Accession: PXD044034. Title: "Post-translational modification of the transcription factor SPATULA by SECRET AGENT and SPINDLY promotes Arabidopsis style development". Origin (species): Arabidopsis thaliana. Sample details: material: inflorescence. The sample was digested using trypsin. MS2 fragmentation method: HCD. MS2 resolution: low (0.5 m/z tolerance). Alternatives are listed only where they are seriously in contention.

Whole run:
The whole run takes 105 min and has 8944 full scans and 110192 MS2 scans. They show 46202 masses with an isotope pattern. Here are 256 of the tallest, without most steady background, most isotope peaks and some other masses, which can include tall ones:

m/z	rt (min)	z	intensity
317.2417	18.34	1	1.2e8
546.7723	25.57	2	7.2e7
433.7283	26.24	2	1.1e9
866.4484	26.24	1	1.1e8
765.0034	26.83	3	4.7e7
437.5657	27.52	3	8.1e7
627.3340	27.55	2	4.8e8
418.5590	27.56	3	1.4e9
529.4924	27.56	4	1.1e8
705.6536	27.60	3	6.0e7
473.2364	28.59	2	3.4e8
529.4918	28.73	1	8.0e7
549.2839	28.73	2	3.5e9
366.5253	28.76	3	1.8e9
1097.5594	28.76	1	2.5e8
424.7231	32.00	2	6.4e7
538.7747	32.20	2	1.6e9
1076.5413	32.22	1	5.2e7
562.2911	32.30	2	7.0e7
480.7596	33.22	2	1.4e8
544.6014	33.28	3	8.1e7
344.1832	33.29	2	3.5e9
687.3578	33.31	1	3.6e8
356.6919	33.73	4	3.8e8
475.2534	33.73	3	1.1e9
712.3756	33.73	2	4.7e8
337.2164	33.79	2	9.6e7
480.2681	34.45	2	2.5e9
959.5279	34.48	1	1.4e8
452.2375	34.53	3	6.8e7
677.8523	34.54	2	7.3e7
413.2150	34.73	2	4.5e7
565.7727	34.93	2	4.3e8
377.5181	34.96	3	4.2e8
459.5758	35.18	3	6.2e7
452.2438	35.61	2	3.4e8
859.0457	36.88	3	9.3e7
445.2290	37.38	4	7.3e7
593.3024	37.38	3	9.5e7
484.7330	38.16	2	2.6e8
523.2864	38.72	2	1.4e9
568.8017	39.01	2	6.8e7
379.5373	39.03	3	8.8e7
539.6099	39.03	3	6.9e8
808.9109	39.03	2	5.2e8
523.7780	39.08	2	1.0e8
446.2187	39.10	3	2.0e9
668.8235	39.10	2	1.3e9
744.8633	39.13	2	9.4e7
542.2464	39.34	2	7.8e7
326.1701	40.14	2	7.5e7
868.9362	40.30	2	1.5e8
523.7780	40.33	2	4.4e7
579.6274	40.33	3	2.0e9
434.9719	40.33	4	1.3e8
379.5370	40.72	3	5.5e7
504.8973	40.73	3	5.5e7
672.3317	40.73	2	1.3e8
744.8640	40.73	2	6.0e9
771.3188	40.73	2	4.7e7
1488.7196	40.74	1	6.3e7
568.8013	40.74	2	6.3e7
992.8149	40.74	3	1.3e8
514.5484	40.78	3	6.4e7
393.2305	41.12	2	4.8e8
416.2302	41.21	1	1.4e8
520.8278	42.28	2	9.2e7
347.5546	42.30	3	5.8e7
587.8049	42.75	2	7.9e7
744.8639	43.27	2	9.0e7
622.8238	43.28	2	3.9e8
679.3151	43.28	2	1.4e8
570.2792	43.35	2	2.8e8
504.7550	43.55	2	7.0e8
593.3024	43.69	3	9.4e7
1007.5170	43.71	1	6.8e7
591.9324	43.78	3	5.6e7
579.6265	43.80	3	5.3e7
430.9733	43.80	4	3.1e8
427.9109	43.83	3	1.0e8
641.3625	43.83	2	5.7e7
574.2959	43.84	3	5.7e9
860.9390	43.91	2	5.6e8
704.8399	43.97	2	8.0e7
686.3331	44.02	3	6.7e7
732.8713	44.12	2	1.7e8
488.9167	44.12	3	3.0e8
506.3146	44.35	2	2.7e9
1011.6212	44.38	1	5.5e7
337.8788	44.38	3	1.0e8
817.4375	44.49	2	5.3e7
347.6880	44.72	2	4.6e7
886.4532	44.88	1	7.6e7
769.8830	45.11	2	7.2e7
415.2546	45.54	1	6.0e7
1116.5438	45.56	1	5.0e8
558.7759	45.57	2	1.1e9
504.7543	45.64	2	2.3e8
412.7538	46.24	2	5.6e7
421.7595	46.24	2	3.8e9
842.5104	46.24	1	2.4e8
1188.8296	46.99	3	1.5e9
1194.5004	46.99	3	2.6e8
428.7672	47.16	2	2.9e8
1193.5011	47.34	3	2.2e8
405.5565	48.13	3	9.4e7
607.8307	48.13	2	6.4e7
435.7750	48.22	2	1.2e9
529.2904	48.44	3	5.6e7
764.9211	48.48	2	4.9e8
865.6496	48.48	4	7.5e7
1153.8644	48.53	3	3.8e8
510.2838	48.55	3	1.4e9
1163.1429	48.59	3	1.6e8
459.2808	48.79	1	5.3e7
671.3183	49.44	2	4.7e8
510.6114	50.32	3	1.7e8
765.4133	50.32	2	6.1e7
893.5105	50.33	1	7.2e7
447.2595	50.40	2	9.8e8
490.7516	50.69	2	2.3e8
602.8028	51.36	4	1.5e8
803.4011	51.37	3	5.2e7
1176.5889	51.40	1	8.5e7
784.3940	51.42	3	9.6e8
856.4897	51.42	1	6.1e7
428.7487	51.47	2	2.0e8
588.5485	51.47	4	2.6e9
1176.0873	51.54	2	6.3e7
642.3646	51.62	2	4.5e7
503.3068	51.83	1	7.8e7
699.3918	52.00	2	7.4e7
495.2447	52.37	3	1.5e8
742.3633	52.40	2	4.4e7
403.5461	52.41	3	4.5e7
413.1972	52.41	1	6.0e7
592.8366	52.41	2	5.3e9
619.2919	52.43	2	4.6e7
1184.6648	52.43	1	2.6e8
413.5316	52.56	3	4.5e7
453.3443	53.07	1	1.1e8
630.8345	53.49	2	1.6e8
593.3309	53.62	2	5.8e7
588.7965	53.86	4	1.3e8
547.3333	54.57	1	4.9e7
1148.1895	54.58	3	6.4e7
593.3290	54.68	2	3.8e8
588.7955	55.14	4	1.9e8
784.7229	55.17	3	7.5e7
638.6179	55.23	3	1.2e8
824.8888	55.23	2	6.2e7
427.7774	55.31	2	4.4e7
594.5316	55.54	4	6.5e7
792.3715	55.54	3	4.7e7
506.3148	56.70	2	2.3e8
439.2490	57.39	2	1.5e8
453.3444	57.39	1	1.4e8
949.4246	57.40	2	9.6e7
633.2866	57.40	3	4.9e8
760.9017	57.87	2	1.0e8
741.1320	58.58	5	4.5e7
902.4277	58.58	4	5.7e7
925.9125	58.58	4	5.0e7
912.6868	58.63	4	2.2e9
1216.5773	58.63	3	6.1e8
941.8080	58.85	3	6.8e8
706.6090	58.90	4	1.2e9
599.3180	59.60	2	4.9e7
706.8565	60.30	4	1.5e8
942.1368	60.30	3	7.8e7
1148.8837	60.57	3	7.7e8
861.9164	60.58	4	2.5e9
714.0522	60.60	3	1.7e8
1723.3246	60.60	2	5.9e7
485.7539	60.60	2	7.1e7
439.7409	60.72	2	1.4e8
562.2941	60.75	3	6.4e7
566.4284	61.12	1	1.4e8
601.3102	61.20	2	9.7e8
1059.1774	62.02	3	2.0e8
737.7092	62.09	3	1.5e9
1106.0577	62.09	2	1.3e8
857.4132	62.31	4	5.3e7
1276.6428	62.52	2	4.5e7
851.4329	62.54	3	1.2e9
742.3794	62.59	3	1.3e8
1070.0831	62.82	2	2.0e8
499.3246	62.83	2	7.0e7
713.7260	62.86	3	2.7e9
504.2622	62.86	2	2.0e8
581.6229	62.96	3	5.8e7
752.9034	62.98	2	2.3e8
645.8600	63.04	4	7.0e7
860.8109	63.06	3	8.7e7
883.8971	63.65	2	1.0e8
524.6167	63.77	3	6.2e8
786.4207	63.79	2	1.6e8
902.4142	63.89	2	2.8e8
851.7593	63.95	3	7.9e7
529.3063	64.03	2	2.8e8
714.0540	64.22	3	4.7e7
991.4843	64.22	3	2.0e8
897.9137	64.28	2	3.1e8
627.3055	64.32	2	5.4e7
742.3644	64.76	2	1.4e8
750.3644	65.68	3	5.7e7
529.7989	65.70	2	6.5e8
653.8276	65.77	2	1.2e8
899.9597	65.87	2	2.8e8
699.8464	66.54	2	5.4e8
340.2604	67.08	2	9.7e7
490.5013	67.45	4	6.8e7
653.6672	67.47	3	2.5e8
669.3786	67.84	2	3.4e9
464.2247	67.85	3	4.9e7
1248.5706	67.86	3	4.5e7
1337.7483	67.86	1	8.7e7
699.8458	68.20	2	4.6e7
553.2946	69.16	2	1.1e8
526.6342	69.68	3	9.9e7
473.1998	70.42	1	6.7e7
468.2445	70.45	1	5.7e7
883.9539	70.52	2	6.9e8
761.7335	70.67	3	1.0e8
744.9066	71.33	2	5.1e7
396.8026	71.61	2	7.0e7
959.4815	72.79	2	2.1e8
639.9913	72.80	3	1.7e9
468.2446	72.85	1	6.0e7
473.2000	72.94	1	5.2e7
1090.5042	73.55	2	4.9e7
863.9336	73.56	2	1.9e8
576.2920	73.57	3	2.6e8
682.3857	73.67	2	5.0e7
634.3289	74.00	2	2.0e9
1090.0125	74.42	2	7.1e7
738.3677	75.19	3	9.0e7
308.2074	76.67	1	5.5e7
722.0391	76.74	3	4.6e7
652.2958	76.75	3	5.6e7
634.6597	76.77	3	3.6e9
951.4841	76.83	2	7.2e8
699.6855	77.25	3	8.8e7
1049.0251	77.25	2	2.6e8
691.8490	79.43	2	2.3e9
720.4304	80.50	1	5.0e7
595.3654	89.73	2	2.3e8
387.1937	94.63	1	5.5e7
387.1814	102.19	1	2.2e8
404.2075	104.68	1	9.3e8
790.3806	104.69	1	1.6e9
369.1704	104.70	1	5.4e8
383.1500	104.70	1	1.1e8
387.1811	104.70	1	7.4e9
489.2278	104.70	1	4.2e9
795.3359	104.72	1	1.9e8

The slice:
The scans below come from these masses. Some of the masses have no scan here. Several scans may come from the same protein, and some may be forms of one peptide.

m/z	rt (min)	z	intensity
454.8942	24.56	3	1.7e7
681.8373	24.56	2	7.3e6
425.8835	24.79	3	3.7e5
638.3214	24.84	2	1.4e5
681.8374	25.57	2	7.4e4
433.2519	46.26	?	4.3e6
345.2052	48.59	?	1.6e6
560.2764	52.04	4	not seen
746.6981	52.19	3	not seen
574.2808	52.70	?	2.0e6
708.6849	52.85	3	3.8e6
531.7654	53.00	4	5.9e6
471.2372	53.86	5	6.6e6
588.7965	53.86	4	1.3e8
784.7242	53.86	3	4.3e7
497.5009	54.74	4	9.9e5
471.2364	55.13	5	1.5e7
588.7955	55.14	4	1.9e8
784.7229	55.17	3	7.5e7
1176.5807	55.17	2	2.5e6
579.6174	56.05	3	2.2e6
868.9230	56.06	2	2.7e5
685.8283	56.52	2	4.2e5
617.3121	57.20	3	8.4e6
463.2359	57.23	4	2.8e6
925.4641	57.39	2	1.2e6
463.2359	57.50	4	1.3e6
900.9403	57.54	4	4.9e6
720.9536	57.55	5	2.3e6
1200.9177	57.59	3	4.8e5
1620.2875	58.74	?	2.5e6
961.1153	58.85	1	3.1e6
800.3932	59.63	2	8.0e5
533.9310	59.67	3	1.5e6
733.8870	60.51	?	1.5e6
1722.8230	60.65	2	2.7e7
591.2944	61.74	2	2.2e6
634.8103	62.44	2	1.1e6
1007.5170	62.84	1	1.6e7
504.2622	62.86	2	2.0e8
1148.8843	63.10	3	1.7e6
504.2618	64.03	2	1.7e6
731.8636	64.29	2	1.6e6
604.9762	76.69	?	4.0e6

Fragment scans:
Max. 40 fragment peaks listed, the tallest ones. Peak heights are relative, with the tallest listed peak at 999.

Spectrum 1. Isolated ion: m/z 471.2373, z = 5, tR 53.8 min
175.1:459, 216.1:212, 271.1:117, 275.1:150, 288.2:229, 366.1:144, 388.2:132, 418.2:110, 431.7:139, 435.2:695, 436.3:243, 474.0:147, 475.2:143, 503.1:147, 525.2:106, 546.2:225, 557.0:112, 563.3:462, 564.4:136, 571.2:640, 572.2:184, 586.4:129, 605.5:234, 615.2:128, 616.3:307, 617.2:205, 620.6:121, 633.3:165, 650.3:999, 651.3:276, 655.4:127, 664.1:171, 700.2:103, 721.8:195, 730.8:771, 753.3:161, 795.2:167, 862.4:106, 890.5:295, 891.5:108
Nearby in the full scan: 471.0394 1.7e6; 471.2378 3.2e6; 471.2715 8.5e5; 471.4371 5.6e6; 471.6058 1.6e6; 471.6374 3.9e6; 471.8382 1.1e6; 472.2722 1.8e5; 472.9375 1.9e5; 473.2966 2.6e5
Putative peptide: IN(deam)HHLHHPPSSSDEISQFLR (prob. 0.95)
Peaks accounted for: 175.1 y1, 288.2 y2, 435.2 y3, 563.3 y4, 650.3 y5, 366.1 b3, 503.1 b4, 616.3 b5, 753.3 b6, 890.5 b7, 586.4 b10 2+, 730.8 b13 2+, 795.2 b14 2+, 271.1 y2-NH3, 418.2 y3-NH3, 546.2 y4-NH3, 633.3 y5-NH3, 721.8 b13-H2O 2+, 862.4 a7, 436.3 y3 M+1, 564.4 y4 M+1, 651.3 y5 M+1, 891.5 b7 M+1

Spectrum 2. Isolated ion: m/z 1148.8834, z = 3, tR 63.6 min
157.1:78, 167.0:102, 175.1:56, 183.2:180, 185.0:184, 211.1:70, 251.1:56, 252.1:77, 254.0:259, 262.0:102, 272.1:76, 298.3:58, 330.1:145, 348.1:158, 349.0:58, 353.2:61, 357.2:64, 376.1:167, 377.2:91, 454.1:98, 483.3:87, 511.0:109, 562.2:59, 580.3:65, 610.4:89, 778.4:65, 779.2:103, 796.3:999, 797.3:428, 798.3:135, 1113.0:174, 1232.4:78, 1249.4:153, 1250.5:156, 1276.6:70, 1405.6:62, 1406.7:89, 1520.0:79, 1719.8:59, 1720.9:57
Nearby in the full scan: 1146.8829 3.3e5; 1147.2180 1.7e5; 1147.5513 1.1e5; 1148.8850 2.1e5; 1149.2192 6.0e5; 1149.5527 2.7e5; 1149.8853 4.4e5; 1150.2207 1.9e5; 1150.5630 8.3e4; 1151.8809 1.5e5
Putative peptide: SSPLPSYYSPATTTTTASLIGVHGSGDPHADNSR (prob. 0.90)
Peaks accounted for: 262.0 y2, 376.1 y3, 562.2 y5, 796.3 y7, 1249.4 y12, 1405.6 y14, 272.1 b3, 778.4 y7-H2O, 779.2 y7-NH3, 254.0 b3-H2O, 357.2 a4, 454.1 a5, 797.3 y7 M+1

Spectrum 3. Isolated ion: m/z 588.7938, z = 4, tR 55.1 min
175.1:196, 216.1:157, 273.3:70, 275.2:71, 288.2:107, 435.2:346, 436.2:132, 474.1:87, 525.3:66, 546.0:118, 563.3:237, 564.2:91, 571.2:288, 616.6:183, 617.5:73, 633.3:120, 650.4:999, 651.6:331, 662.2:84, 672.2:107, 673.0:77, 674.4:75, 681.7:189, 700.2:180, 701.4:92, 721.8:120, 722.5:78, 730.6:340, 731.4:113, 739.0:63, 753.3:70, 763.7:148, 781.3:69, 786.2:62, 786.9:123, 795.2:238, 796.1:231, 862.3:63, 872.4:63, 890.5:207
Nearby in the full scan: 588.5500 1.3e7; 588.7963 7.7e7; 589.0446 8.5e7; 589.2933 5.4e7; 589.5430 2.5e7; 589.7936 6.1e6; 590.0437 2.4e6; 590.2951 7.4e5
The same neutral mass as scan 1, in a different charge state. The peaks in common include that scan's b7, b13 2+, b14 2+, y1, y2, y3, y4 and y5.
Putative peptide: IN(deam)HHLHHPPSSSDEISQFLR (prob. 0.90)
Peaks accounted for: 175.1 y1, 288.2 y2, 435.2 y3, 563.3 y4, 650.4 y5, 753.3 b6, 890.5 b7, 730.6 b13 2+, 795.2 b14 2+, 633.3 y5-NH3, 674.4 y12-H2O 2+, 872.4 b7-H2O, 721.8 b13-H2O 2+, 436.2 y3 M+1, 564.2 y4 M+1

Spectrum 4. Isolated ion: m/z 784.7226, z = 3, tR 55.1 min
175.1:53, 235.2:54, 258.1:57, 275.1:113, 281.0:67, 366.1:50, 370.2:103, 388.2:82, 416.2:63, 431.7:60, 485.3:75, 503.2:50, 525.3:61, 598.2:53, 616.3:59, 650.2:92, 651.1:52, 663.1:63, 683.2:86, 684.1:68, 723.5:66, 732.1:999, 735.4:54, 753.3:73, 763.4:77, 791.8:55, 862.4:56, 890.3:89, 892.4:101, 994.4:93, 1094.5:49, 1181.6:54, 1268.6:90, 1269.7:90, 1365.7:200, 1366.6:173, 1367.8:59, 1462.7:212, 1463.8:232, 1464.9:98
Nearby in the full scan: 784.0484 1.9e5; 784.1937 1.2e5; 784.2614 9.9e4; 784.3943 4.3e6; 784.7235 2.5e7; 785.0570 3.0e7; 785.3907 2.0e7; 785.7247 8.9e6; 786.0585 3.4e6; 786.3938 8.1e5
The same neutral mass as scan 3, at another charge and at about the same time. The peaks in common include scan 3's b6, b7, y1 and y5.
Putative peptide: IN(deam)HHLHHPPSSSDEISQFLR (prob. 0.95)
Peaks accounted for: 175.1 y1, 650.2 y5, 763.4 y6, 892.4 y7, 1094.5 y9, 1181.6 y10, 1268.6 y11, 1365.7 y12, 683.2 y12 2+, 1462.7 y13, 732.1 y13 2+, 994.4 y17 2+, 663.1 y17 3+, 366.1 b3, 503.2 b4, 616.3 b5, 753.3 b6, 890.3 b7, 598.2 b5-H2O, 735.4 b6-H2O, 862.4 a7, 1269.7 y11 M+1, 1366.6 y12 M+1, 1463.8 y13 M+1

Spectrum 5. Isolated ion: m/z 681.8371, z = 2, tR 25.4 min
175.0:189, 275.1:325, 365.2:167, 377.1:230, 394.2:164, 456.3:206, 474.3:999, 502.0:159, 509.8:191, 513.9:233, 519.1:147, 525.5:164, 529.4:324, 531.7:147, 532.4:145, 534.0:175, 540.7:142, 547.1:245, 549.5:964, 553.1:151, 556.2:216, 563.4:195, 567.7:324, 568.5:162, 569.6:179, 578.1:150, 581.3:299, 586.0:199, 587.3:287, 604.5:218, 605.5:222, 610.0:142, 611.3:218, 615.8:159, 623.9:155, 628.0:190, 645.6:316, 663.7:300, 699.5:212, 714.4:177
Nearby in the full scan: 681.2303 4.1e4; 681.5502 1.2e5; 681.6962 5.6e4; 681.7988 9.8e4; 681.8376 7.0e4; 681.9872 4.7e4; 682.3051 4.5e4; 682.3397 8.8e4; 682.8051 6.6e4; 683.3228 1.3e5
Putative peptide: INHHLHHPPSSS (prob. 0.99)
Peaks accounted for: 377.1 y4, 474.3 y5, 611.3 y6, 365.2 b3, 456.3 y5-H2O, 587.3 a5

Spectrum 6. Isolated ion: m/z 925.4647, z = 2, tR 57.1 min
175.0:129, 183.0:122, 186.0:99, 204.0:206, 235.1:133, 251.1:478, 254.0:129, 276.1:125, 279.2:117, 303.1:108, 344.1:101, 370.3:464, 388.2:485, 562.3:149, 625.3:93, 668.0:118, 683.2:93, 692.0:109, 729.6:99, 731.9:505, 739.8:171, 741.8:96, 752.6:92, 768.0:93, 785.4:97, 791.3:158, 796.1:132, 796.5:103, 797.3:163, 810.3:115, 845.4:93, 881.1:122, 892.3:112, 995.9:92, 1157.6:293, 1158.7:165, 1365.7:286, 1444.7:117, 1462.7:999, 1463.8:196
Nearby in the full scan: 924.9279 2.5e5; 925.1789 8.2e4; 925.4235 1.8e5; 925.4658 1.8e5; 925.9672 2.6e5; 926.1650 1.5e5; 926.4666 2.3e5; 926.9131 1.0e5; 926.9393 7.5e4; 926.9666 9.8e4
Relative to scan 4, the neutral mass is about 502.23 Da lighter. The peaks in common include scan 4's y1, y7, y12, y13 and y13 2+. Shifted by that mass: that scan's b6 to 251.1 (b2 here), b7 to 388.2 (b3 here).
Putative peptide: LHHPPSSSDEISQFLR (prob. 0.90)
Peaks accounted for: 175.0 y1, 892.3 y7, 1365.7 y12, 1462.7 y13, 731.9 y13 2+, 251.1 b2, 388.2 b3, 1444.7 y13-H2O, 370.3 b3-H2O, 1463.8 y13 M+1

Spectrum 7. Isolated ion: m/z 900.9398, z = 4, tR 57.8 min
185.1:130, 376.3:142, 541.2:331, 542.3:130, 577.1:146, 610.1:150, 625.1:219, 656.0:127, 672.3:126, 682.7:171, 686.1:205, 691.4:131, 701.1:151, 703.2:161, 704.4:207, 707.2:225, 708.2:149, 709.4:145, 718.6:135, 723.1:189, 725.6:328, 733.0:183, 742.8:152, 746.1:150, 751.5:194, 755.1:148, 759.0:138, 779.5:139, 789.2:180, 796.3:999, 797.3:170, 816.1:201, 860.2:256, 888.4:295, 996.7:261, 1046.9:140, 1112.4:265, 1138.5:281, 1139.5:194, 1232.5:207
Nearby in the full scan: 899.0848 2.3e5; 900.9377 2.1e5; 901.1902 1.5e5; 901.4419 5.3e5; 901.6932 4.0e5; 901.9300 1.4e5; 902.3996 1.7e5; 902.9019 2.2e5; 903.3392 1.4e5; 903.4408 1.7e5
Putative peptide: RSSPLPSYYSPATTTTTASLIGVHGSGDPHADNSR (prob. 0.90)
Peaks accounted for: 376.3 y3, 796.3 y7, 1112.4 y11, 860.2 y17 2+, 996.7 y20 2+, 1046.9 y21 2+, 541.2 b5, 888.4 b8, 1138.5 b10, 704.4 b13 2+, 755.1 b14 2+, 1232.5 y25 2+ or y12-NH3, 542.3 b5 M+1, 797.3 y7 M+1, 1139.5 b10 M+1

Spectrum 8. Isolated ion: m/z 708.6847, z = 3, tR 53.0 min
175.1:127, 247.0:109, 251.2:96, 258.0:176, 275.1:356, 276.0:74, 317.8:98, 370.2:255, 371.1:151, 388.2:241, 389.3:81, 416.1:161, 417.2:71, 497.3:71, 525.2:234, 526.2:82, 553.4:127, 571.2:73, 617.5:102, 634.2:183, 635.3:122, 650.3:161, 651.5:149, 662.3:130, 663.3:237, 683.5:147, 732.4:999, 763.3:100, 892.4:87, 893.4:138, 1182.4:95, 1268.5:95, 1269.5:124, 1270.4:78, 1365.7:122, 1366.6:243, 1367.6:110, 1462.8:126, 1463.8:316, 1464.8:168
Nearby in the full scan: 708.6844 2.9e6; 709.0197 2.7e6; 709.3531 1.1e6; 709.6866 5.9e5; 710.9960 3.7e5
Compared with scan 6, the neutral mass is about 274.12 Da heavier. Shared peaks include scan 6's y1, y7, y12, y13 and y13 2+. Shifted by that mass: that scan's b2 to 525.2 (b4 here), b3 to 662.3 (b5 here).
Putative peptide: HHLHHPPSSSDEISQFLR (prob. 0.99)
Peaks accounted for: 175.1 y1, 650.3 y5, 763.3 y6, 892.4 y7, 1268.5 y11, 1365.7 y12, 683.5 y12 2+, 1462.8 y13, 732.4 y13 2+, 663.3 y17 3+, 275.1 b2, 388.2 b3, 525.2 b4, 662.3 b5, 258.0 b2-NH3, 370.2 b3-H2O, 497.3 a4, 634.2 a5, 389.3 b3 M+1, 526.2 b4 M+1

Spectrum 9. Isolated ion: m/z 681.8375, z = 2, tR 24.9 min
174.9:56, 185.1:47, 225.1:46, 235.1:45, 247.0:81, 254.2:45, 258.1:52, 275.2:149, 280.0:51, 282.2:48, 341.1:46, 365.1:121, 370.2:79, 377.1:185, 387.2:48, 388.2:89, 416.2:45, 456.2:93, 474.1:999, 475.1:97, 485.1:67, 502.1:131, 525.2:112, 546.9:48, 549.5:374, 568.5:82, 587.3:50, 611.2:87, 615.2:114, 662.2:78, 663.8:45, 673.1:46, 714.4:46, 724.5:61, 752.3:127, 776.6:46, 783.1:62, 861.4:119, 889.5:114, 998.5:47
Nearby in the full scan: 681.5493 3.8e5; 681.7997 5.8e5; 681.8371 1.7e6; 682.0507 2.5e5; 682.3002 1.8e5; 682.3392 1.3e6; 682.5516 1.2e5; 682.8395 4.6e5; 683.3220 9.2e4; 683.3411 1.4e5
The same precursor as scan 5. Shared peaks include scan 5's b3, y4, y5 and y6.
Putative peptide: INHHLHHPPSSS (prob. 0.99)
Peaks accounted for: 280.0 y3, 377.1 y4, 474.1 y5, 611.2 y6, 861.4 y8, 998.5 y9, 568.5 y10 2+, 365.1 b3, 502.1 b4, 615.2 b5, 752.3 b6, 889.5 b7, 174.9 y2-H2O, 456.2 y5-H2O, 485.1 b4-NH3, 587.3 a5, 475.1 y5 M+1

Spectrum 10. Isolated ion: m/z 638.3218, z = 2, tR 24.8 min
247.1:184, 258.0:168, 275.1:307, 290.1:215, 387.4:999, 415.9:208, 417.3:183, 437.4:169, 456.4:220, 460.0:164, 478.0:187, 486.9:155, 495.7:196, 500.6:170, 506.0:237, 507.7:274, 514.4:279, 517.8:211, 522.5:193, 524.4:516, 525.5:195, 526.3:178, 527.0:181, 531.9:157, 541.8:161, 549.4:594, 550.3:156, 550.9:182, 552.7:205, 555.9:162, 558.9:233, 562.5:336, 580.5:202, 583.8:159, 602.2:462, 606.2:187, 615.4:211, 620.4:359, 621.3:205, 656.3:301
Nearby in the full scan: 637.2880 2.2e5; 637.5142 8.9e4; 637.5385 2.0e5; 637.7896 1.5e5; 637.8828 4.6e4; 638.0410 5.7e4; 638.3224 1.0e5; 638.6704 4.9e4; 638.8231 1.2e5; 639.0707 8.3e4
Compared with scan 5, the neutral mass is about 87.03 Da lighter. Moved by the same mass: scan 5's y4 to 290.1 (y3 here), y5 to 387.4 (y4 here), y6 to 524.4 (y5 here).
Putative peptide: INHHLHHPPSS (prob. 0.95)
Peaks accounted for: 290.1 y3, 387.4 y4, 524.4 y5, 615.4 b5, 525.5 y5 M+1

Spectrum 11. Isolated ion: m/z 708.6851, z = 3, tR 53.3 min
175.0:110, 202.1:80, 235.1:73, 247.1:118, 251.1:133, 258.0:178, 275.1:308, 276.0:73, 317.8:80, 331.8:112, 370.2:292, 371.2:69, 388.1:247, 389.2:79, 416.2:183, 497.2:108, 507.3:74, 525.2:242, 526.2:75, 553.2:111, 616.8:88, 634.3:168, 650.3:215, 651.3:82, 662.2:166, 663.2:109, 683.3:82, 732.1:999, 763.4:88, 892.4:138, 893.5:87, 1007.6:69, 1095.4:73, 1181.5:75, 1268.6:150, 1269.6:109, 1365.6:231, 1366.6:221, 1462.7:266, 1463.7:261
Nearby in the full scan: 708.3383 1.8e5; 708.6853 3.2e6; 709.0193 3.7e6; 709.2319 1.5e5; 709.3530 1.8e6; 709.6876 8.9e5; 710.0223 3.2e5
Same precursor as scan 8 and at about the same time. Recurring here: scan 8's y5, y6, y7, y11, y12, y12 2+, y13 and y13 2+.
Putative peptide: HHLHHPPSSSDEISQFLR (prob. 0.99)
Peaks accounted for: 175.0 y1, 650.3 y5, 763.4 y6, 892.4 y7, 1007.6 y8, 1181.5 y10, 1268.6 y11, 1365.6 y12, 683.3 y12 2+, 1462.7 y13, 732.1 y13 2+, 275.1 b2, 388.1 b3, 525.2 b4, 662.2 b5, 331.8 b5 2+, 616.8 b11 2+, 258.0 b2-NH3, 370.2 b3-H2O, 247.1 a2, 497.2 a4, 634.3 a5, 371.2 b3-H2O M+1, 389.2 b3 M+1, 526.2 b4 M+1, 651.3 y5 M+1, 893.5 y7 M+1, 1269.6 y11 M+1, 1366.6 y12 M+1, 1463.7 y13 M+1

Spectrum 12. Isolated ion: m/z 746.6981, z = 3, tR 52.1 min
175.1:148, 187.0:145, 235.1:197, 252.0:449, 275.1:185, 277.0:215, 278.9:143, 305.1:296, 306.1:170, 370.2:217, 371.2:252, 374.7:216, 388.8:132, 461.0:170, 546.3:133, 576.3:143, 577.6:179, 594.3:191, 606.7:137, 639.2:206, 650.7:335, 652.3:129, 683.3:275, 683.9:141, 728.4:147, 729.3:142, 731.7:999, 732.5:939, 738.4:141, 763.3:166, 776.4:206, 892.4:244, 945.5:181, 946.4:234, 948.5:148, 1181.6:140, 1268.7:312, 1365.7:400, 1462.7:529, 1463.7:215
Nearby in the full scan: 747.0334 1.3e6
Compared with scan 11, this peptide measures about 114.04 Da heavier. The peaks in common include scan 11's y6, y7, y10, y11, y12, y12 2+, y13 and y13 2+. Moved by the same mass, divided by the ion's charge: scan 11's b4 to 639.2 (b5 here), b5 to 776.4 (b6 here), b5 2+ to 388.8 (b6 2+ here).
Putative peptide: NHHLHHPPSSSDEISQFLR (prob. 0.99)
Peaks accounted for: 175.1 y1, 763.3 y6, 892.4 y7, 1181.6 y10, 1268.7 y11, 1365.7 y12, 683.3 y12 2+, 1462.7 y13, 731.7 y13 2+, 639.2 b5, 776.4 b6, 388.8 b6 2+, 738.4 b13 2+, 546.3 y4-NH3, 235.1 b2-NH3, 371.2 b3-H2O, 252.0 b2 or b4 2+, 650.7 y5 or b17 3+, 1463.7 y13 M+1

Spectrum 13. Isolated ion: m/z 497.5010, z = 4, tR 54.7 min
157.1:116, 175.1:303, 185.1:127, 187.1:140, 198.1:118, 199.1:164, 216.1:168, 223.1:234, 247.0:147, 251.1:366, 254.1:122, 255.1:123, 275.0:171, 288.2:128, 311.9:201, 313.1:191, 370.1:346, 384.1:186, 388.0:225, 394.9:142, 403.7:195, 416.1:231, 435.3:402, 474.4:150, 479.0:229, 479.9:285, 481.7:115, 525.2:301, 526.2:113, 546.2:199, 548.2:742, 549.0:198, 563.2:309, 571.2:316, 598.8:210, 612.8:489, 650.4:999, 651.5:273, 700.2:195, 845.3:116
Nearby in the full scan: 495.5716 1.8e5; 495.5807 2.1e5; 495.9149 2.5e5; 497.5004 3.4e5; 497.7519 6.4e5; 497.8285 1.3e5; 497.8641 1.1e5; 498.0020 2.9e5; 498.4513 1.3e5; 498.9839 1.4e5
Against scan 8, this peptide measures about 137.06 Da lighter. The peaks in common include scan 8's y1 and y5. Moved by the same mass: that scan's b3 to 251.1 (b2 here), b4 to 388.0 (b3 here), b5 to 525.2 (b4 here).
Putative peptide: HLHHPPSSSDEISQFLR (prob. 0.99)
Peaks accounted for: 175.1 y1, 288.2 y2, 435.3 y3, 563.2 y4, 650.4 y5, 251.1 b2, 388.0 b3, 525.2 b4, 403.7 b7 2+, 612.8 b11 2+, 157.1 y1-H2O, 370.1 b3-H2O, 481.7 b9-H2O 2+, 223.1 a2, 548.2 b10 2+ or y9 2+, 526.2 b4 M+1, 651.5 y5 M+1

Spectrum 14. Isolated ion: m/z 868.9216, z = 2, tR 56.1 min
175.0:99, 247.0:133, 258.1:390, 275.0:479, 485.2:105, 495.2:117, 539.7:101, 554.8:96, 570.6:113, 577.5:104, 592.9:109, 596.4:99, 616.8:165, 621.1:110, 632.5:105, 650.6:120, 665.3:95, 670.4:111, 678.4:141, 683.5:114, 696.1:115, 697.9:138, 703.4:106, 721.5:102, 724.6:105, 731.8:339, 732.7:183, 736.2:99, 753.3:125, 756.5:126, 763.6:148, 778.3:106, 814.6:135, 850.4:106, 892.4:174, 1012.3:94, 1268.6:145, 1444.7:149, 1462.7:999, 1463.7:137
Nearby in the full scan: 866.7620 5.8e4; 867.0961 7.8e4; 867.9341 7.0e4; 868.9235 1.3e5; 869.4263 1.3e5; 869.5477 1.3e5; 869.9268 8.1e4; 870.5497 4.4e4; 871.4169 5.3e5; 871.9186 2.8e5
Compared with scan 6, the neutral mass is about 113.09 Da lighter. Recurring here: scan 6's y1, y7, y13 and y13 2+. Moved by the same mass: scan 6's b3 to 275.0 (b2 here).
Putative peptide: HHPPSSSDEISQFLR (prob. 0.99)
Peaks accounted for: 175.0 y1, 650.6 y5, 763.6 y6, 892.4 y7, 1268.6 y11, 683.5 y12 2+, 1462.7 y13, 731.8 y13 2+, 275.0 b2, 1444.7 y13-H2O, 247.0 a2, 1463.7 y13 M+1

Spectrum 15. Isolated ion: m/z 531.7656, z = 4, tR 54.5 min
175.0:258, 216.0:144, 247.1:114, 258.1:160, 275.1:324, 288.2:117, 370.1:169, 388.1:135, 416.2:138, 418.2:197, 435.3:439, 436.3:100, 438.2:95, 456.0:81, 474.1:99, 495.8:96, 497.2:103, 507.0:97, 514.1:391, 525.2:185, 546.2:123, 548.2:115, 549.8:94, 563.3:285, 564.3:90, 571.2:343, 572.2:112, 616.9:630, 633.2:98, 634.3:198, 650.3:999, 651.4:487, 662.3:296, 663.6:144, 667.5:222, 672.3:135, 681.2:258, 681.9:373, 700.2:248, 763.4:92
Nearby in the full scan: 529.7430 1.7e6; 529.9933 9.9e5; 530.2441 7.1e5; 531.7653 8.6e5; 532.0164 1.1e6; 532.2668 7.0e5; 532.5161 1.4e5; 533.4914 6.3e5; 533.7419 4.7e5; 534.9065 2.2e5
The same neutral mass as scan 11, in a different charge state. Shared peaks include that scan's b2, b3, b4, b5, b11 2+, y1, y5 and y6.
Putative peptide: HHLHHPPSSSDEISQFLR (prob. 0.99)
Peaks accounted for: 175.0 y1, 288.2 y2, 435.3 y3, 563.3 y4, 650.3 y5, 763.4 y6, 548.2 y9 2+, 275.1 b2, 388.1 b3, 525.2 b4, 662.3 b5, 616.9 b11 2+, 681.2 b12 2+, 418.2 y3-NH3, 633.2 y5-NH3, 370.1 b3-H2O, 672.3 b12-H2O 2+, 247.1 a2, 497.2 a4, 634.3 a5, 436.3 y3 M+1, 564.3 y4 M+1, 651.4 y5 M+1

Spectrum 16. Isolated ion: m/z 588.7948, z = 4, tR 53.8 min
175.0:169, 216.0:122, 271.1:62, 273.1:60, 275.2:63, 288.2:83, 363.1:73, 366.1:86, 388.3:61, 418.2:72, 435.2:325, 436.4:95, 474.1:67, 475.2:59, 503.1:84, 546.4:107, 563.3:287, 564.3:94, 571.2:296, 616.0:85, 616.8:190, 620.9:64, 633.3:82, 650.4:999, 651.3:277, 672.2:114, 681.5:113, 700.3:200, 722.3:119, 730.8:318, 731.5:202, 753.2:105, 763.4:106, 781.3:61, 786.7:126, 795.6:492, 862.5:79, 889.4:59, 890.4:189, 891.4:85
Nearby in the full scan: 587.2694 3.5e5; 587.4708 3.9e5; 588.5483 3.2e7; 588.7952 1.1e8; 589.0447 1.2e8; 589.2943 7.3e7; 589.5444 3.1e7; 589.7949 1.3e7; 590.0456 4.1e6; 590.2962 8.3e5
The same neutral mass as scan 1, in a different charge state and at about the same time. The peaks in common include that scan's b7, b13 2+, b14 2+, y1, y2, y3, y4 and y5.
Putative peptide: IN(deam)HHLHHPPSSSDEISQFLR (prob. 0.95)
Peaks accounted for: 175.0 y1, 288.2 y2, 435.2 y3, 563.3 y4, 650.4 y5, 763.4 y6, 366.1 b3, 503.1 b4, 753.2 b6, 890.4 b7, 730.8 b13 2+, 795.6 b14 2+, 271.1 y2-NH3, 418.2 y3-NH3, 633.3 y5-NH3, 620.9 b11-H2O 2+, 862.5 a7, 722.3 b13-NH3 2+ or b13-H2O 2+, 436.4 y3 M+1, 564.3 y4 M+1, 651.3 y5 M+1, 891.4 b7 M+1

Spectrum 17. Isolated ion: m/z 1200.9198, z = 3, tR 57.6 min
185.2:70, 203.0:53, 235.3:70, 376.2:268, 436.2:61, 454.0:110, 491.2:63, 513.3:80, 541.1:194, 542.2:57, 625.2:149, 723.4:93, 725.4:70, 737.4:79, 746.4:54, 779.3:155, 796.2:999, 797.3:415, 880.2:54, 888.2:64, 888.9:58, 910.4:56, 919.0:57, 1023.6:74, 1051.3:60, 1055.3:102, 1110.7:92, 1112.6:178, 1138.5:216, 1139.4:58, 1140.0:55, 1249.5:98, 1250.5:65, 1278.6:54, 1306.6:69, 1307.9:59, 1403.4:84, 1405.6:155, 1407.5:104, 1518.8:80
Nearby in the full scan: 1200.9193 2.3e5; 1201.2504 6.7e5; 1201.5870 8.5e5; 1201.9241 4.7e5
Same neutral mass as scan 7, in a different charge state and at about the same time. The peaks in common include scan 7's b5, b10, y3, y7 and y11.
Putative peptide: RSSPLPSYYSPATTTTTASLIGVHGSGDPHADNSR (prob. 0.90)
Peaks accounted for: 376.2 y3, 491.2 y4, 796.2 y7, 1055.3 y10, 1112.6 y11, 1249.5 y12, 1405.6 y14, 1518.8 y15, 541.1 b5, 725.4 b7, 1051.3 b9, 1138.5 b10, 1306.6 b12, 1407.5 b13, 1403.4 b28 2+, 779.3 y7-NH3, 513.3 a5, 1023.6 a9, 1278.6 a12, 625.2 y12 2+ or y19-H2O 3+, 542.2 b5 M+1, 797.3 y7 M+1, 1139.4 b10 M+1, 1250.5 y12 M+1

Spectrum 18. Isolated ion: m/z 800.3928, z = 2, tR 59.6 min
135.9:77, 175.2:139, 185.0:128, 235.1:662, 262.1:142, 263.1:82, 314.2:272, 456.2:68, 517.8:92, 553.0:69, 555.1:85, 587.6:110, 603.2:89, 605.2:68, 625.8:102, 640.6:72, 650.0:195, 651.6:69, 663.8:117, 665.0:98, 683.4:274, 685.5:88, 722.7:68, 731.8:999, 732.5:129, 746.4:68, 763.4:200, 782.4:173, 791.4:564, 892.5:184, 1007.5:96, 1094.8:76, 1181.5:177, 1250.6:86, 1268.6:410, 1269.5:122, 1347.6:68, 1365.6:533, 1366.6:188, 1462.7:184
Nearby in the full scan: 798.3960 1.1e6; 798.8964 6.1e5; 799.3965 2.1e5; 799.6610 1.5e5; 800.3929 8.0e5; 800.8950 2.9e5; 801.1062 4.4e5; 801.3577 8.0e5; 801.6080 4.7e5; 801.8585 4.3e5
Against scan 14, this peptide measures about 137.06 Da lighter. Recurring here: that scan's y1, y6, y7, y11, y12 2+, y13 and y13 2+.
Putative peptide: HPPSSSDEISQFLR (prob. 0.99)
Peaks accounted for: 175.2 y1, 763.4 y6, 892.5 y7, 1007.5 y8, 1181.5 y10, 1268.6 y11, 1365.6 y12, 683.4 y12 2+, 1462.7 y13, 731.8 y13 2+, 235.1 b2, 746.4 y6-NH3, 1250.6 y11-H2O, 625.8 y11-H2O 2+, 1347.6 y12-H2O, 722.7 y13-H2O 2+, 314.2 b3-H2O, 791.4 parent-H2O 2+, 1269.5 y11 M+1, 1366.6 y12 M+1

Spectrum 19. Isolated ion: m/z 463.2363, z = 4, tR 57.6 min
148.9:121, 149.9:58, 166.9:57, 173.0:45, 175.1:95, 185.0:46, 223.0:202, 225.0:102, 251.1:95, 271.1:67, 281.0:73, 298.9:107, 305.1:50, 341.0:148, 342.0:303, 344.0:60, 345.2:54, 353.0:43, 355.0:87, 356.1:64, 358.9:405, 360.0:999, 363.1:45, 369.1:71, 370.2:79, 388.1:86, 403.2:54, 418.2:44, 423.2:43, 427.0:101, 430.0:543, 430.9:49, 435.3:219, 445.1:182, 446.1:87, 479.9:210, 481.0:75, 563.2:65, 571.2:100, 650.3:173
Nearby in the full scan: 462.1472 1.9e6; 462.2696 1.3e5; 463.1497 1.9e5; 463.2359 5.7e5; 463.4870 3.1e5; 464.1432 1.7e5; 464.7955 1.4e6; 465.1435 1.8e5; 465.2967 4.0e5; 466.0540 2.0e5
The same neutral mass as scan 6, at another charge. Recurring here: that scan's b2, b3 and y1.
Putative peptide: LHHPPSSSDEISQFLR (prob. 0.99)
Peaks accounted for: 175.1 y1, 435.3 y3, 650.3 y5, 251.1 b2, 388.1 b3, 479.9 b9 2+, 430.0 b12 3+, 370.2 b3-H2O

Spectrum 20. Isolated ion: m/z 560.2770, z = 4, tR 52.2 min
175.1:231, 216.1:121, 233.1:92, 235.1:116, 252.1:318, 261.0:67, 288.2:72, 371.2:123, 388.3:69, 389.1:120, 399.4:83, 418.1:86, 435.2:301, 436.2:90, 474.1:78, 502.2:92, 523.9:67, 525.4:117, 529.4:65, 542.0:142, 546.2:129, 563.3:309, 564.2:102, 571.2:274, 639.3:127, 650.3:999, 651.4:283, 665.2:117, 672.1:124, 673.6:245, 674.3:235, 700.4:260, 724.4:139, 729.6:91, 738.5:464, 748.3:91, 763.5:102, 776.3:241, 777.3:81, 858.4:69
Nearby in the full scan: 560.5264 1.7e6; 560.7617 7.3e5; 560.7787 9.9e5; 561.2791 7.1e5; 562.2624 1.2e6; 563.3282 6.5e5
Same neutral mass as scan 12, at another charge and at about the same time. Recurring here: scan 12's b5, b6, b13 2+, y1 and y6.
Putative peptide: NHHLHHPPSSSDEISQFLR (prob. 0.99)
Peaks accounted for: 175.1 y1, 288.2 y2, 435.2 y3, 563.3 y4, 650.3 y5, 763.5 y6, 252.1 b2, 389.1 b3, 502.2 b4, 639.3 b5, 776.3 b6, 529.4 b9 2+, 673.6 b12 2+, 738.5 b13 2+, 418.1 y3-NH3, 546.2 y4-NH3, 235.1 b2-NH3, 371.2 b3-H2O, 748.3 a6, 665.2 b12-NH3 2+ or b12-H2O 2+, 436.2 y3 M+1, 564.2 y4 M+1, 651.4 y5 M+1, 777.3 b6 M+1

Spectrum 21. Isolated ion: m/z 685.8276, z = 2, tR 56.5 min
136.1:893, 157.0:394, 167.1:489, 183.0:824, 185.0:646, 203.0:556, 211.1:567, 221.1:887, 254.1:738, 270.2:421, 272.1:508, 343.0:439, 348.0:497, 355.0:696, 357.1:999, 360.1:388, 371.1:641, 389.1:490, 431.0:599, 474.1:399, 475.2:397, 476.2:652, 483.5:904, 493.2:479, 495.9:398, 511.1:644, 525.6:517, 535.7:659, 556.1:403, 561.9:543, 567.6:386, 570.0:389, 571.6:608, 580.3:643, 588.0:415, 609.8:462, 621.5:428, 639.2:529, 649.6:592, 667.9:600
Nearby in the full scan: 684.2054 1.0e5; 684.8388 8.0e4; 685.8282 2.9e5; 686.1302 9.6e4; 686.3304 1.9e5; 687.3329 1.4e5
Putative peptide: SSPLPSYYSPATT (prob. 0.85)
Peaks accounted for: 221.1 y2, 389.1 y4, 476.2 y5, 639.2 y6, 272.1 b3, 157.0 b2-H2O, 254.1 b3-H2O, 136.1 immonium Y

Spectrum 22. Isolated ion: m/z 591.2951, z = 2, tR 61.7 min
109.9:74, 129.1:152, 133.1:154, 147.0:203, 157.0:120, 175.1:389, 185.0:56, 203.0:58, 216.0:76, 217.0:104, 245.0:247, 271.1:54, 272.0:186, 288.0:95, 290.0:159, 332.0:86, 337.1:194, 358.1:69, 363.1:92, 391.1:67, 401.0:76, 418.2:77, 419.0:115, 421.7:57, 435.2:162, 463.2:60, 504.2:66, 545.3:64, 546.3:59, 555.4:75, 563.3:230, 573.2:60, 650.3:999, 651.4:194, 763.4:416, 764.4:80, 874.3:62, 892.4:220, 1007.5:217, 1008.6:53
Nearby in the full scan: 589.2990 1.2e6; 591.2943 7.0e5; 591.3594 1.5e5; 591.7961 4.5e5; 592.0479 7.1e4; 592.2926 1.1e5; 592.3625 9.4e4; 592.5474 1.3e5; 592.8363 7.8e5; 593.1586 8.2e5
Compared with scan 18, the neutral mass is about 418.20 Da lighter. The peaks in common include that scan's y1, y6, y7 and y8.
Putative peptide: SSDEISQFLR (prob. 0.99)
Peaks accounted for: 175.1 y1, 288.0 y2, 435.2 y3, 563.3 y4, 650.3 y5, 763.4 y6, 892.4 y7, 1007.5 y8, 290.0 b3, 419.0 b4, 271.1 y2-NH3, 418.2 y3-NH3, 545.3 y4-H2O, 874.3 y7-H2O, 272.0 b3-H2O, 401.0 b4-H2O, 147.0 a2, 391.1 a4, 157.0 b2-H2O or y1-H2O, 651.4 y5 M+1, 764.4 y6 M+1, 1008.6 y8 M+1

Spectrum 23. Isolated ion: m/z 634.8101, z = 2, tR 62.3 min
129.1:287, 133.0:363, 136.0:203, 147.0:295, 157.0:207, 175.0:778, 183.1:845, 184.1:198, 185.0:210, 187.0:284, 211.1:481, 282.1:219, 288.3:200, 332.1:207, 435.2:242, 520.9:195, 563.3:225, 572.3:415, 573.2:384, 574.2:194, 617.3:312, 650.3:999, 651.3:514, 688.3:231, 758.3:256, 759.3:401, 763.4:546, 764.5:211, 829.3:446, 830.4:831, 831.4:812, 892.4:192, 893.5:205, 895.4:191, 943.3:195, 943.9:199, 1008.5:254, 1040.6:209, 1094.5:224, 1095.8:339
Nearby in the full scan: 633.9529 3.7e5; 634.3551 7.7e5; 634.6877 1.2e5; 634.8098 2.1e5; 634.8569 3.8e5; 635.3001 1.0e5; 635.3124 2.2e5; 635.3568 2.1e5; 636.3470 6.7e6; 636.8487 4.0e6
Compared with scan 22, this peptide measures about 87.03 Da heavier. Shared peaks include that scan's y2, y3, y4, y5, y6 and y7.
Putative peptide: SSSDEISQFLR (prob. 0.99)
Peaks accounted for: 288.3 y2, 435.2 y3, 563.3 y4, 650.3 y5, 763.4 y6, 892.4 y7, 157.0 b2-H2O, 688.3 b7-H2O, 147.0 a2, 175.0 y1 or b2, 1094.5 y9 or b10, 651.3 y5 M+1, 764.5 y6 M+1

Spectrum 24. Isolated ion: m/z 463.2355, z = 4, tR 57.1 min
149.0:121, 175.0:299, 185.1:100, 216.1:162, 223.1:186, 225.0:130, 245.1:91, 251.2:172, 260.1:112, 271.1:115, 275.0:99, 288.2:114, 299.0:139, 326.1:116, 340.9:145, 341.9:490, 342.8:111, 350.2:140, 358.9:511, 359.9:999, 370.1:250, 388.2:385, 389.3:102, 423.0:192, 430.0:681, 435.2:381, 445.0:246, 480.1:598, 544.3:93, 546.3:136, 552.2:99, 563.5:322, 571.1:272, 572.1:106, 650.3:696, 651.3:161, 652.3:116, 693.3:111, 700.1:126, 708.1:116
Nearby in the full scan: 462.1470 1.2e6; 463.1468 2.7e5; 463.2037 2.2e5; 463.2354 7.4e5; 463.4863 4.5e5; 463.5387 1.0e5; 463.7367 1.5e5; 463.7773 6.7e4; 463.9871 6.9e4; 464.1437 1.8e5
Same neutral mass as scan 6, at another charge and at about the same time. Recurring here: that scan's b2, b3 and y1.
Putative peptide: LHHPPSSSDEISQFLR (prob. 0.99)
Peaks accounted for: 175.0 y1, 288.2 y2, 435.2 y3, 650.3 y5, 251.2 b2, 388.2 b3, 480.1 b9 2+, 544.3 b10 2+, 430.0 b12 3+, 271.1 y2-NH3, 546.3 y4-NH3, 370.1 b3-H2O, 223.1 a2, 389.3 b3 M+1

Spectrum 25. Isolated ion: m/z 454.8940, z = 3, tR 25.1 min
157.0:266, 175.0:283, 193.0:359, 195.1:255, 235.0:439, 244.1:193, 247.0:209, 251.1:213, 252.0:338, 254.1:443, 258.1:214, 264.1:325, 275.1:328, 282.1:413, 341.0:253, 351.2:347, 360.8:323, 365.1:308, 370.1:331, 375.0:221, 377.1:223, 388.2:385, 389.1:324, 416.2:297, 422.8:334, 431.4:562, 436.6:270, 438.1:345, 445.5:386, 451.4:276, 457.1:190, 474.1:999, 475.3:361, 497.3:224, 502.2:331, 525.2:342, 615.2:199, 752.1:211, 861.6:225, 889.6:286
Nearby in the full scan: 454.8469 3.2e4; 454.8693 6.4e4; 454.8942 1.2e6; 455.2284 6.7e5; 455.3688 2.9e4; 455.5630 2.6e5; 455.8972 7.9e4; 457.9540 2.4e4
The same neutral mass as scan 9, in a different charge state and at about the same time. Shared peaks include scan 9's b3, b4, b5, y4 and y5.
Putative peptide: INHHLHHPPSSS (prob. 0.99)
Peaks accounted for: 193.0 y2, 377.1 y4, 474.1 y5, 375.0 y7 2+, 431.4 y8 2+, 365.1 b3, 502.2 b4, 615.2 b5, 445.5 b7 2+, 175.0 y2-H2O, 475.3 y5 M+1

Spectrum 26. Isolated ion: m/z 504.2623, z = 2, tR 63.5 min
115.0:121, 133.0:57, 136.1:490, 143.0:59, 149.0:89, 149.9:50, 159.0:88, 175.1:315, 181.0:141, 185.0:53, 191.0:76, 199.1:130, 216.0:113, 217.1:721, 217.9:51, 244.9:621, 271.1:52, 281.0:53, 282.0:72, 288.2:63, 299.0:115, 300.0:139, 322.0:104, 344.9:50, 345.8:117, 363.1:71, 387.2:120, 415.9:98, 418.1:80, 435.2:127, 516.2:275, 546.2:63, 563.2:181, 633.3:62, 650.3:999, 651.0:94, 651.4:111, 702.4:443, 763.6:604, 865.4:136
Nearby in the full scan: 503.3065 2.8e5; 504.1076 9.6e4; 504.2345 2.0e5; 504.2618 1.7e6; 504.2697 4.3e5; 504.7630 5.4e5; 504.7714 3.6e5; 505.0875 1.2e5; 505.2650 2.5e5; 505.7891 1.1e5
Against scan 22, the neutral mass is about 174.07 Da lighter. Shared peaks include that scan's y1, y2, y3, y4, y5 and y6. Moved by the same mass: that scan's b4 to 244.9 (b2 here).
Putative peptide: DEISQFLR (prob. 0.99)
Peaks accounted for: 175.1 y1, 288.2 y2, 435.2 y3, 563.2 y4, 282.0 y4 2+, 650.3 y5, 763.6 y6, 244.9 b2, 271.1 y2-NH3, 418.1 y3-NH3, 546.2 y4-NH3, 633.3 y5-NH3, 217.1 a2

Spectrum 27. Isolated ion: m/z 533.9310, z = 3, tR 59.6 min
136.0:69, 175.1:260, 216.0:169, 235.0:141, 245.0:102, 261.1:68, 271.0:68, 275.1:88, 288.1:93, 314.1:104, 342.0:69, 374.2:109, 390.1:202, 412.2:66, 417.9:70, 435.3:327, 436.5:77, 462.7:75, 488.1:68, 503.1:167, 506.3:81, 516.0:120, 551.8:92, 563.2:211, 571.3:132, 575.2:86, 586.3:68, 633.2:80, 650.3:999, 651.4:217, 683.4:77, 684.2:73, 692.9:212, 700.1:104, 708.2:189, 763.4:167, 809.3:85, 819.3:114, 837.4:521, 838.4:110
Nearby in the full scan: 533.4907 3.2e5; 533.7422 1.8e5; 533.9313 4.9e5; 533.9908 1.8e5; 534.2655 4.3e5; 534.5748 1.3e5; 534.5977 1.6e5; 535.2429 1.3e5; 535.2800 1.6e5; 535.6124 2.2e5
Same neutral mass as scan 18, in a different charge state and at about the same time. The peaks in common include that scan's b2, y1, y6 and y12 2+.
Putative peptide: HPPSSSDEISQFLR (prob. 0.99)
Peaks accounted for: 175.1 y1, 288.1 y2, 435.3 y3, 563.2 y4, 650.3 y5, 763.4 y6, 683.4 y12 2+, 235.0 b2, 506.3 b5, 708.2 b7, 837.4 b8, 633.2 y5-NH3, 314.1 b3-H2O, 488.1 b5-H2O, 575.2 b6-H2O, 436.5 y3 M+1, 651.4 y5 M+1, 838.4 b8 M+1

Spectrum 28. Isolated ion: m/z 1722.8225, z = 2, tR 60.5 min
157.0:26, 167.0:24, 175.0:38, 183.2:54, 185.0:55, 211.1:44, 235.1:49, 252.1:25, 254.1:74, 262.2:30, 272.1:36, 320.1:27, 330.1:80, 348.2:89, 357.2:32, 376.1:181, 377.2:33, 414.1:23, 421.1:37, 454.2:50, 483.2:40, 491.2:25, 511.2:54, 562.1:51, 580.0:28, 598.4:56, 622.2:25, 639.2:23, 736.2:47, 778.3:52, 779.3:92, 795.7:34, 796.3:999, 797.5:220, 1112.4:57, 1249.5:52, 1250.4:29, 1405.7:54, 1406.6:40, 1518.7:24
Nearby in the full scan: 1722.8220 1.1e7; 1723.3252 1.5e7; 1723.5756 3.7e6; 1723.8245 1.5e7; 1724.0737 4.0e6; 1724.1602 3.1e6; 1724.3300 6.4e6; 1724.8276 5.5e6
Same neutral mass as scan 2, in a different charge state, but 3 min earlier. Shared peaks include that scan's b3, y2, y3, y5, y7, y12 and y14.
Putative peptide: SSPLPSYYSPATTTTTASLIGVHGSGDPHADNSR (prob. 0.90)
Peaks accounted for: 262.2 y2, 376.1 y3, 491.2 y4, 562.1 y5, 796.3 y7, 1112.4 y11, 1249.5 y12, 1405.7 y14, 1518.7 y15, 272.1 b3, 778.3 y7-H2O, 779.3 y7-NH3, 254.1 b3-H2O, 357.2 a4, 454.2 a5, 377.2 y3 M+1, 797.5 y7 M+1, 1250.4 y12 M+1, 1406.6 y14 M+1

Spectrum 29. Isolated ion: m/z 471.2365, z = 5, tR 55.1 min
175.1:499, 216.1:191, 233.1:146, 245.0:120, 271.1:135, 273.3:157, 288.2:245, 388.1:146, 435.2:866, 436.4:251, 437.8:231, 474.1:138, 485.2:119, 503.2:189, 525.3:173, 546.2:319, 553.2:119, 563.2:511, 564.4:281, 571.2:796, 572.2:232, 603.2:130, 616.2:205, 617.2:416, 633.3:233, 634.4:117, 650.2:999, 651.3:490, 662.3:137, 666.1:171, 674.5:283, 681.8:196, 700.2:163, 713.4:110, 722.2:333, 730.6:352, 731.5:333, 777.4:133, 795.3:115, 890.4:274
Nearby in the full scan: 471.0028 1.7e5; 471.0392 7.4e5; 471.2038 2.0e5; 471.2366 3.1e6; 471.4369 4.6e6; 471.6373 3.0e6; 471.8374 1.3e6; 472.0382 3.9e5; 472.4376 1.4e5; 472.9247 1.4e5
Same neutral mass as scan 3, in a different charge state and at about the same time. Recurring here: scan 3's b7, b13 2+, b14 2+, y1, y2, y3, y4 and y5.
Putative peptide: IN(deam)HHLHHPPSSSDEISQFLR (prob. 0.80) or INHHLHHPPSSSDEISQ(deam)FLR (prob. 0.10)
Peaks accounted for (first sequence): 175.1 y1, 288.2 y2, 435.2 y3, 563.2 y4, 650.2 y5, 503.2 b4, 616.2 b5, 890.4 b7, 730.6 b13 2+, 795.3 b14 2+, 271.1 y2-NH3, 546.2 y4-NH3, 633.3 y5-NH3, 674.5 y12-H2O 2+, 485.2 b4-H2O, 436.4 y3 M+1, 634.4 y5-NH3 M+1, 651.3 y5 M+1

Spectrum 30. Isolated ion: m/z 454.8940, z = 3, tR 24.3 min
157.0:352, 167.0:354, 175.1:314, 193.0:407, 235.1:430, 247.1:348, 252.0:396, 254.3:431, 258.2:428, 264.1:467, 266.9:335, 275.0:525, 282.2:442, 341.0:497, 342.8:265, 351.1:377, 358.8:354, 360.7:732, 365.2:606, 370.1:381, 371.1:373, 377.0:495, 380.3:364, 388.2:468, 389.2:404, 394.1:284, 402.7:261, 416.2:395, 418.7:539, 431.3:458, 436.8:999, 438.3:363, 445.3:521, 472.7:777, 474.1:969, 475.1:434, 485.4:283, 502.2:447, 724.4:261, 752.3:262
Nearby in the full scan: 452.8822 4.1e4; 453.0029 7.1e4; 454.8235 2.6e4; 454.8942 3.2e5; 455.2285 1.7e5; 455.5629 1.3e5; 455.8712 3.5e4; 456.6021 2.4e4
Same precursor as scan 25. Shared peaks include that scan's b3, b4, b7 2+, y2, y4, y5 and y8 2+.
Putative peptide: INHHLHHPPSSS (prob. 0.98)
Peaks accounted for: 193.0 y2, 377.0 y4, 474.1 y5, 431.3 y8 2+, 365.2 b3, 502.2 b4, 752.3 b6, 445.3 b7 2+

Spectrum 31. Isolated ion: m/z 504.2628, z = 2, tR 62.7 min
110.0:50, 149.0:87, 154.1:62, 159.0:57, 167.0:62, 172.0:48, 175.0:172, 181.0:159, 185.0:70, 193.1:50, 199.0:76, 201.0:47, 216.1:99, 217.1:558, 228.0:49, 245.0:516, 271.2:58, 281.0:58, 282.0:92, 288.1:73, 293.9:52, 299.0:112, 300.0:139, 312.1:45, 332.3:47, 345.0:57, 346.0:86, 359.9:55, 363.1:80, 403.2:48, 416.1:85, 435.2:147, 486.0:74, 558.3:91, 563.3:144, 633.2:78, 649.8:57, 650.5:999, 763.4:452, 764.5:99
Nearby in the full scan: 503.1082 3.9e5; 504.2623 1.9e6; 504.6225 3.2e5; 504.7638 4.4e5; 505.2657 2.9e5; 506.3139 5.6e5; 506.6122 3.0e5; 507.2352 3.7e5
The same precursor as scan 26. The peaks in common include scan 26's b2, y1, y2, y3, y4, y4 2+, y5 and y6.
Putative peptide: DEISQFLR (prob. 0.99)
Peaks accounted for: 175.0 y1, 288.1 y2, 435.2 y3, 563.3 y4, 282.0 y4 2+, 650.5 y5, 763.4 y6, 245.0 b2, 271.2 y2-NH3, 633.2 y5-NH3, 217.1 a2, 764.5 y6 M+1

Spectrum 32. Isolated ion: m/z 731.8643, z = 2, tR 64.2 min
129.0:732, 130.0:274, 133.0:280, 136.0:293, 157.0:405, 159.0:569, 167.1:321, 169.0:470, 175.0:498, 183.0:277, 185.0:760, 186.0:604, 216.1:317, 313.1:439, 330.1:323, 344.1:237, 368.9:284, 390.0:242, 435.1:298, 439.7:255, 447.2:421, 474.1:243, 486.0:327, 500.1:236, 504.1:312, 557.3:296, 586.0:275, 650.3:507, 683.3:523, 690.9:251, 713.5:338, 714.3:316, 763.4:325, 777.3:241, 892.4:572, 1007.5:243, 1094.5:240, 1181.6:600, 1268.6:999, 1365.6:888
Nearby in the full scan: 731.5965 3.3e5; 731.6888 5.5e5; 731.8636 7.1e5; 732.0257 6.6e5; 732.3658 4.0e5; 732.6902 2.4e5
Against scan 18, this peptide measures about 137.06 Da lighter. Shared peaks include scan 18's y1, y6, y7, y8, y10, y11, y12 and y12 2+.
Putative peptide: PPSSSDEISQFLR (prob. 0.99)
Peaks accounted for: 175.0 y1, 435.1 y3, 650.3 y5, 763.4 y6, 892.4 y7, 447.2 y7 2+, 1007.5 y8, 504.1 y8 2+, 1094.5 y9, 1181.6 y10, 1268.6 y11, 1365.6 y12, 683.3 y12 2+, 368.9 b4, 157.0 y1-H2O, 167.1 a2

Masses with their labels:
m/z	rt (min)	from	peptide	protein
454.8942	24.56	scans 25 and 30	INHHLHHPPSSS	SPT
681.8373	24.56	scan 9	INHHLHHPPSSS	SPT
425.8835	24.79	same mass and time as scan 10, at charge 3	INHHLHHPPSS	SPT
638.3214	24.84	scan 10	INHHLHHPPSS	SPT
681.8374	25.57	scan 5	INHHLHHPPSSS	SPT
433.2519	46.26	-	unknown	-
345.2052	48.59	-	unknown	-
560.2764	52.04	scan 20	NHHLHHPPSSSDEISQFLR	SPT
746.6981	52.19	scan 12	NHHLHHPPSSSDEISQFLR	SPT
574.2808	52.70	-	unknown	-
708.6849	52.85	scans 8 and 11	HHLHHPPSSSDEISQFLR	SPT
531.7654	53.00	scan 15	HHLHHPPSSSDEISQFLR	SPT
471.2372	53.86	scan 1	IN(deam)HHLHHPPSSSDEISQFLR	SPT
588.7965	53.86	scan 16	IN(deam)HHLHHPPSSSDEISQFLR	SPT
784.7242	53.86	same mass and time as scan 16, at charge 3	IN(deam)HHLHHPPSSSDEISQFLR	SPT
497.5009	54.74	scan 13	HLHHPPSSSDEISQFLR	SPT
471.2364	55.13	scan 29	IN(deam)HHLHHPPSSSDEISQFLR (site uncertain)	SPT
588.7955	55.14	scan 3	IN(deam)HHLHHPPSSSDEISQFLR	SPT
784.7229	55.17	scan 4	IN(deam)HHLHHPPSSSDEISQFLR	SPT
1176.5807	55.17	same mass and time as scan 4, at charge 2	IN(deam)HHLHHPPSSSDEISQFLR	SPT
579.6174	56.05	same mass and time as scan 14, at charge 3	HHPPSSSDEISQFLR	SPT
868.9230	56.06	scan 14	HHPPSSSDEISQFLR	SPT
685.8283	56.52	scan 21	SSPLPSYYSPATT	SPT
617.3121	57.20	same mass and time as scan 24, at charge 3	LHHPPSSSDEISQFLR	SPT
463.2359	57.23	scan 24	LHHPPSSSDEISQFLR	SPT
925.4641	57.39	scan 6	LHHPPSSSDEISQFLR	SPT
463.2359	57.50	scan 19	LHHPPSSSDEISQFLR	SPT
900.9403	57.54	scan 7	RSSPLPSYYSPATTTTTASLIGVHGSGDPHADNSR	SPT
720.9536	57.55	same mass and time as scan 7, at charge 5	RSSPLPSYYSPATTTTTASLIGVHGSGDPHADNSR	SPT
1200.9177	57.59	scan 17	RSSPLPSYYSPATTTTTASLIGVHGSGDPHADNSR	SPT
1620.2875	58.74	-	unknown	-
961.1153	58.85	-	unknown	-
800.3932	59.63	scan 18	HPPSSSDEISQFLR	SPT
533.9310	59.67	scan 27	HPPSSSDEISQFLR	SPT
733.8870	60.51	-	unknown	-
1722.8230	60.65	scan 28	SSPLPSYYSPATTTTTASLIGVHGSGDPHADNSR	SPT
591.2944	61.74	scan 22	SSDEISQFLR	SPT
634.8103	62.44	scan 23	SSSDEISQFLR	SPT
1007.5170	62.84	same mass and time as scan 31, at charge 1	DEISQFLR	SPT
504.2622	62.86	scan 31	DEISQFLR	SPT
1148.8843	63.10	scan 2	SSPLPSYYSPATTTTTASLIGVHGSGDPHADNSR	SPT
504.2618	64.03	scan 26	DEISQFLR	SPT
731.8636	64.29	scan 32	PPSSSDEISQFLR	SPT
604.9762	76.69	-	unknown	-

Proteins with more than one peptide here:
- Scans 1, 2, 3, 4, 5, 6, 7, 8, 9, 10, 11, 12, 13, 14, 15, 16, 17, 18, 19, 20, 21, 22, 23, 24, 25, 26, 27, 28, 29, 30, 31 and 32: 16 peptides of Transcription factor SPATULA (SPT, Q9FUA4). These scans cover residues 35-54 and 59-93 of its 373 residues.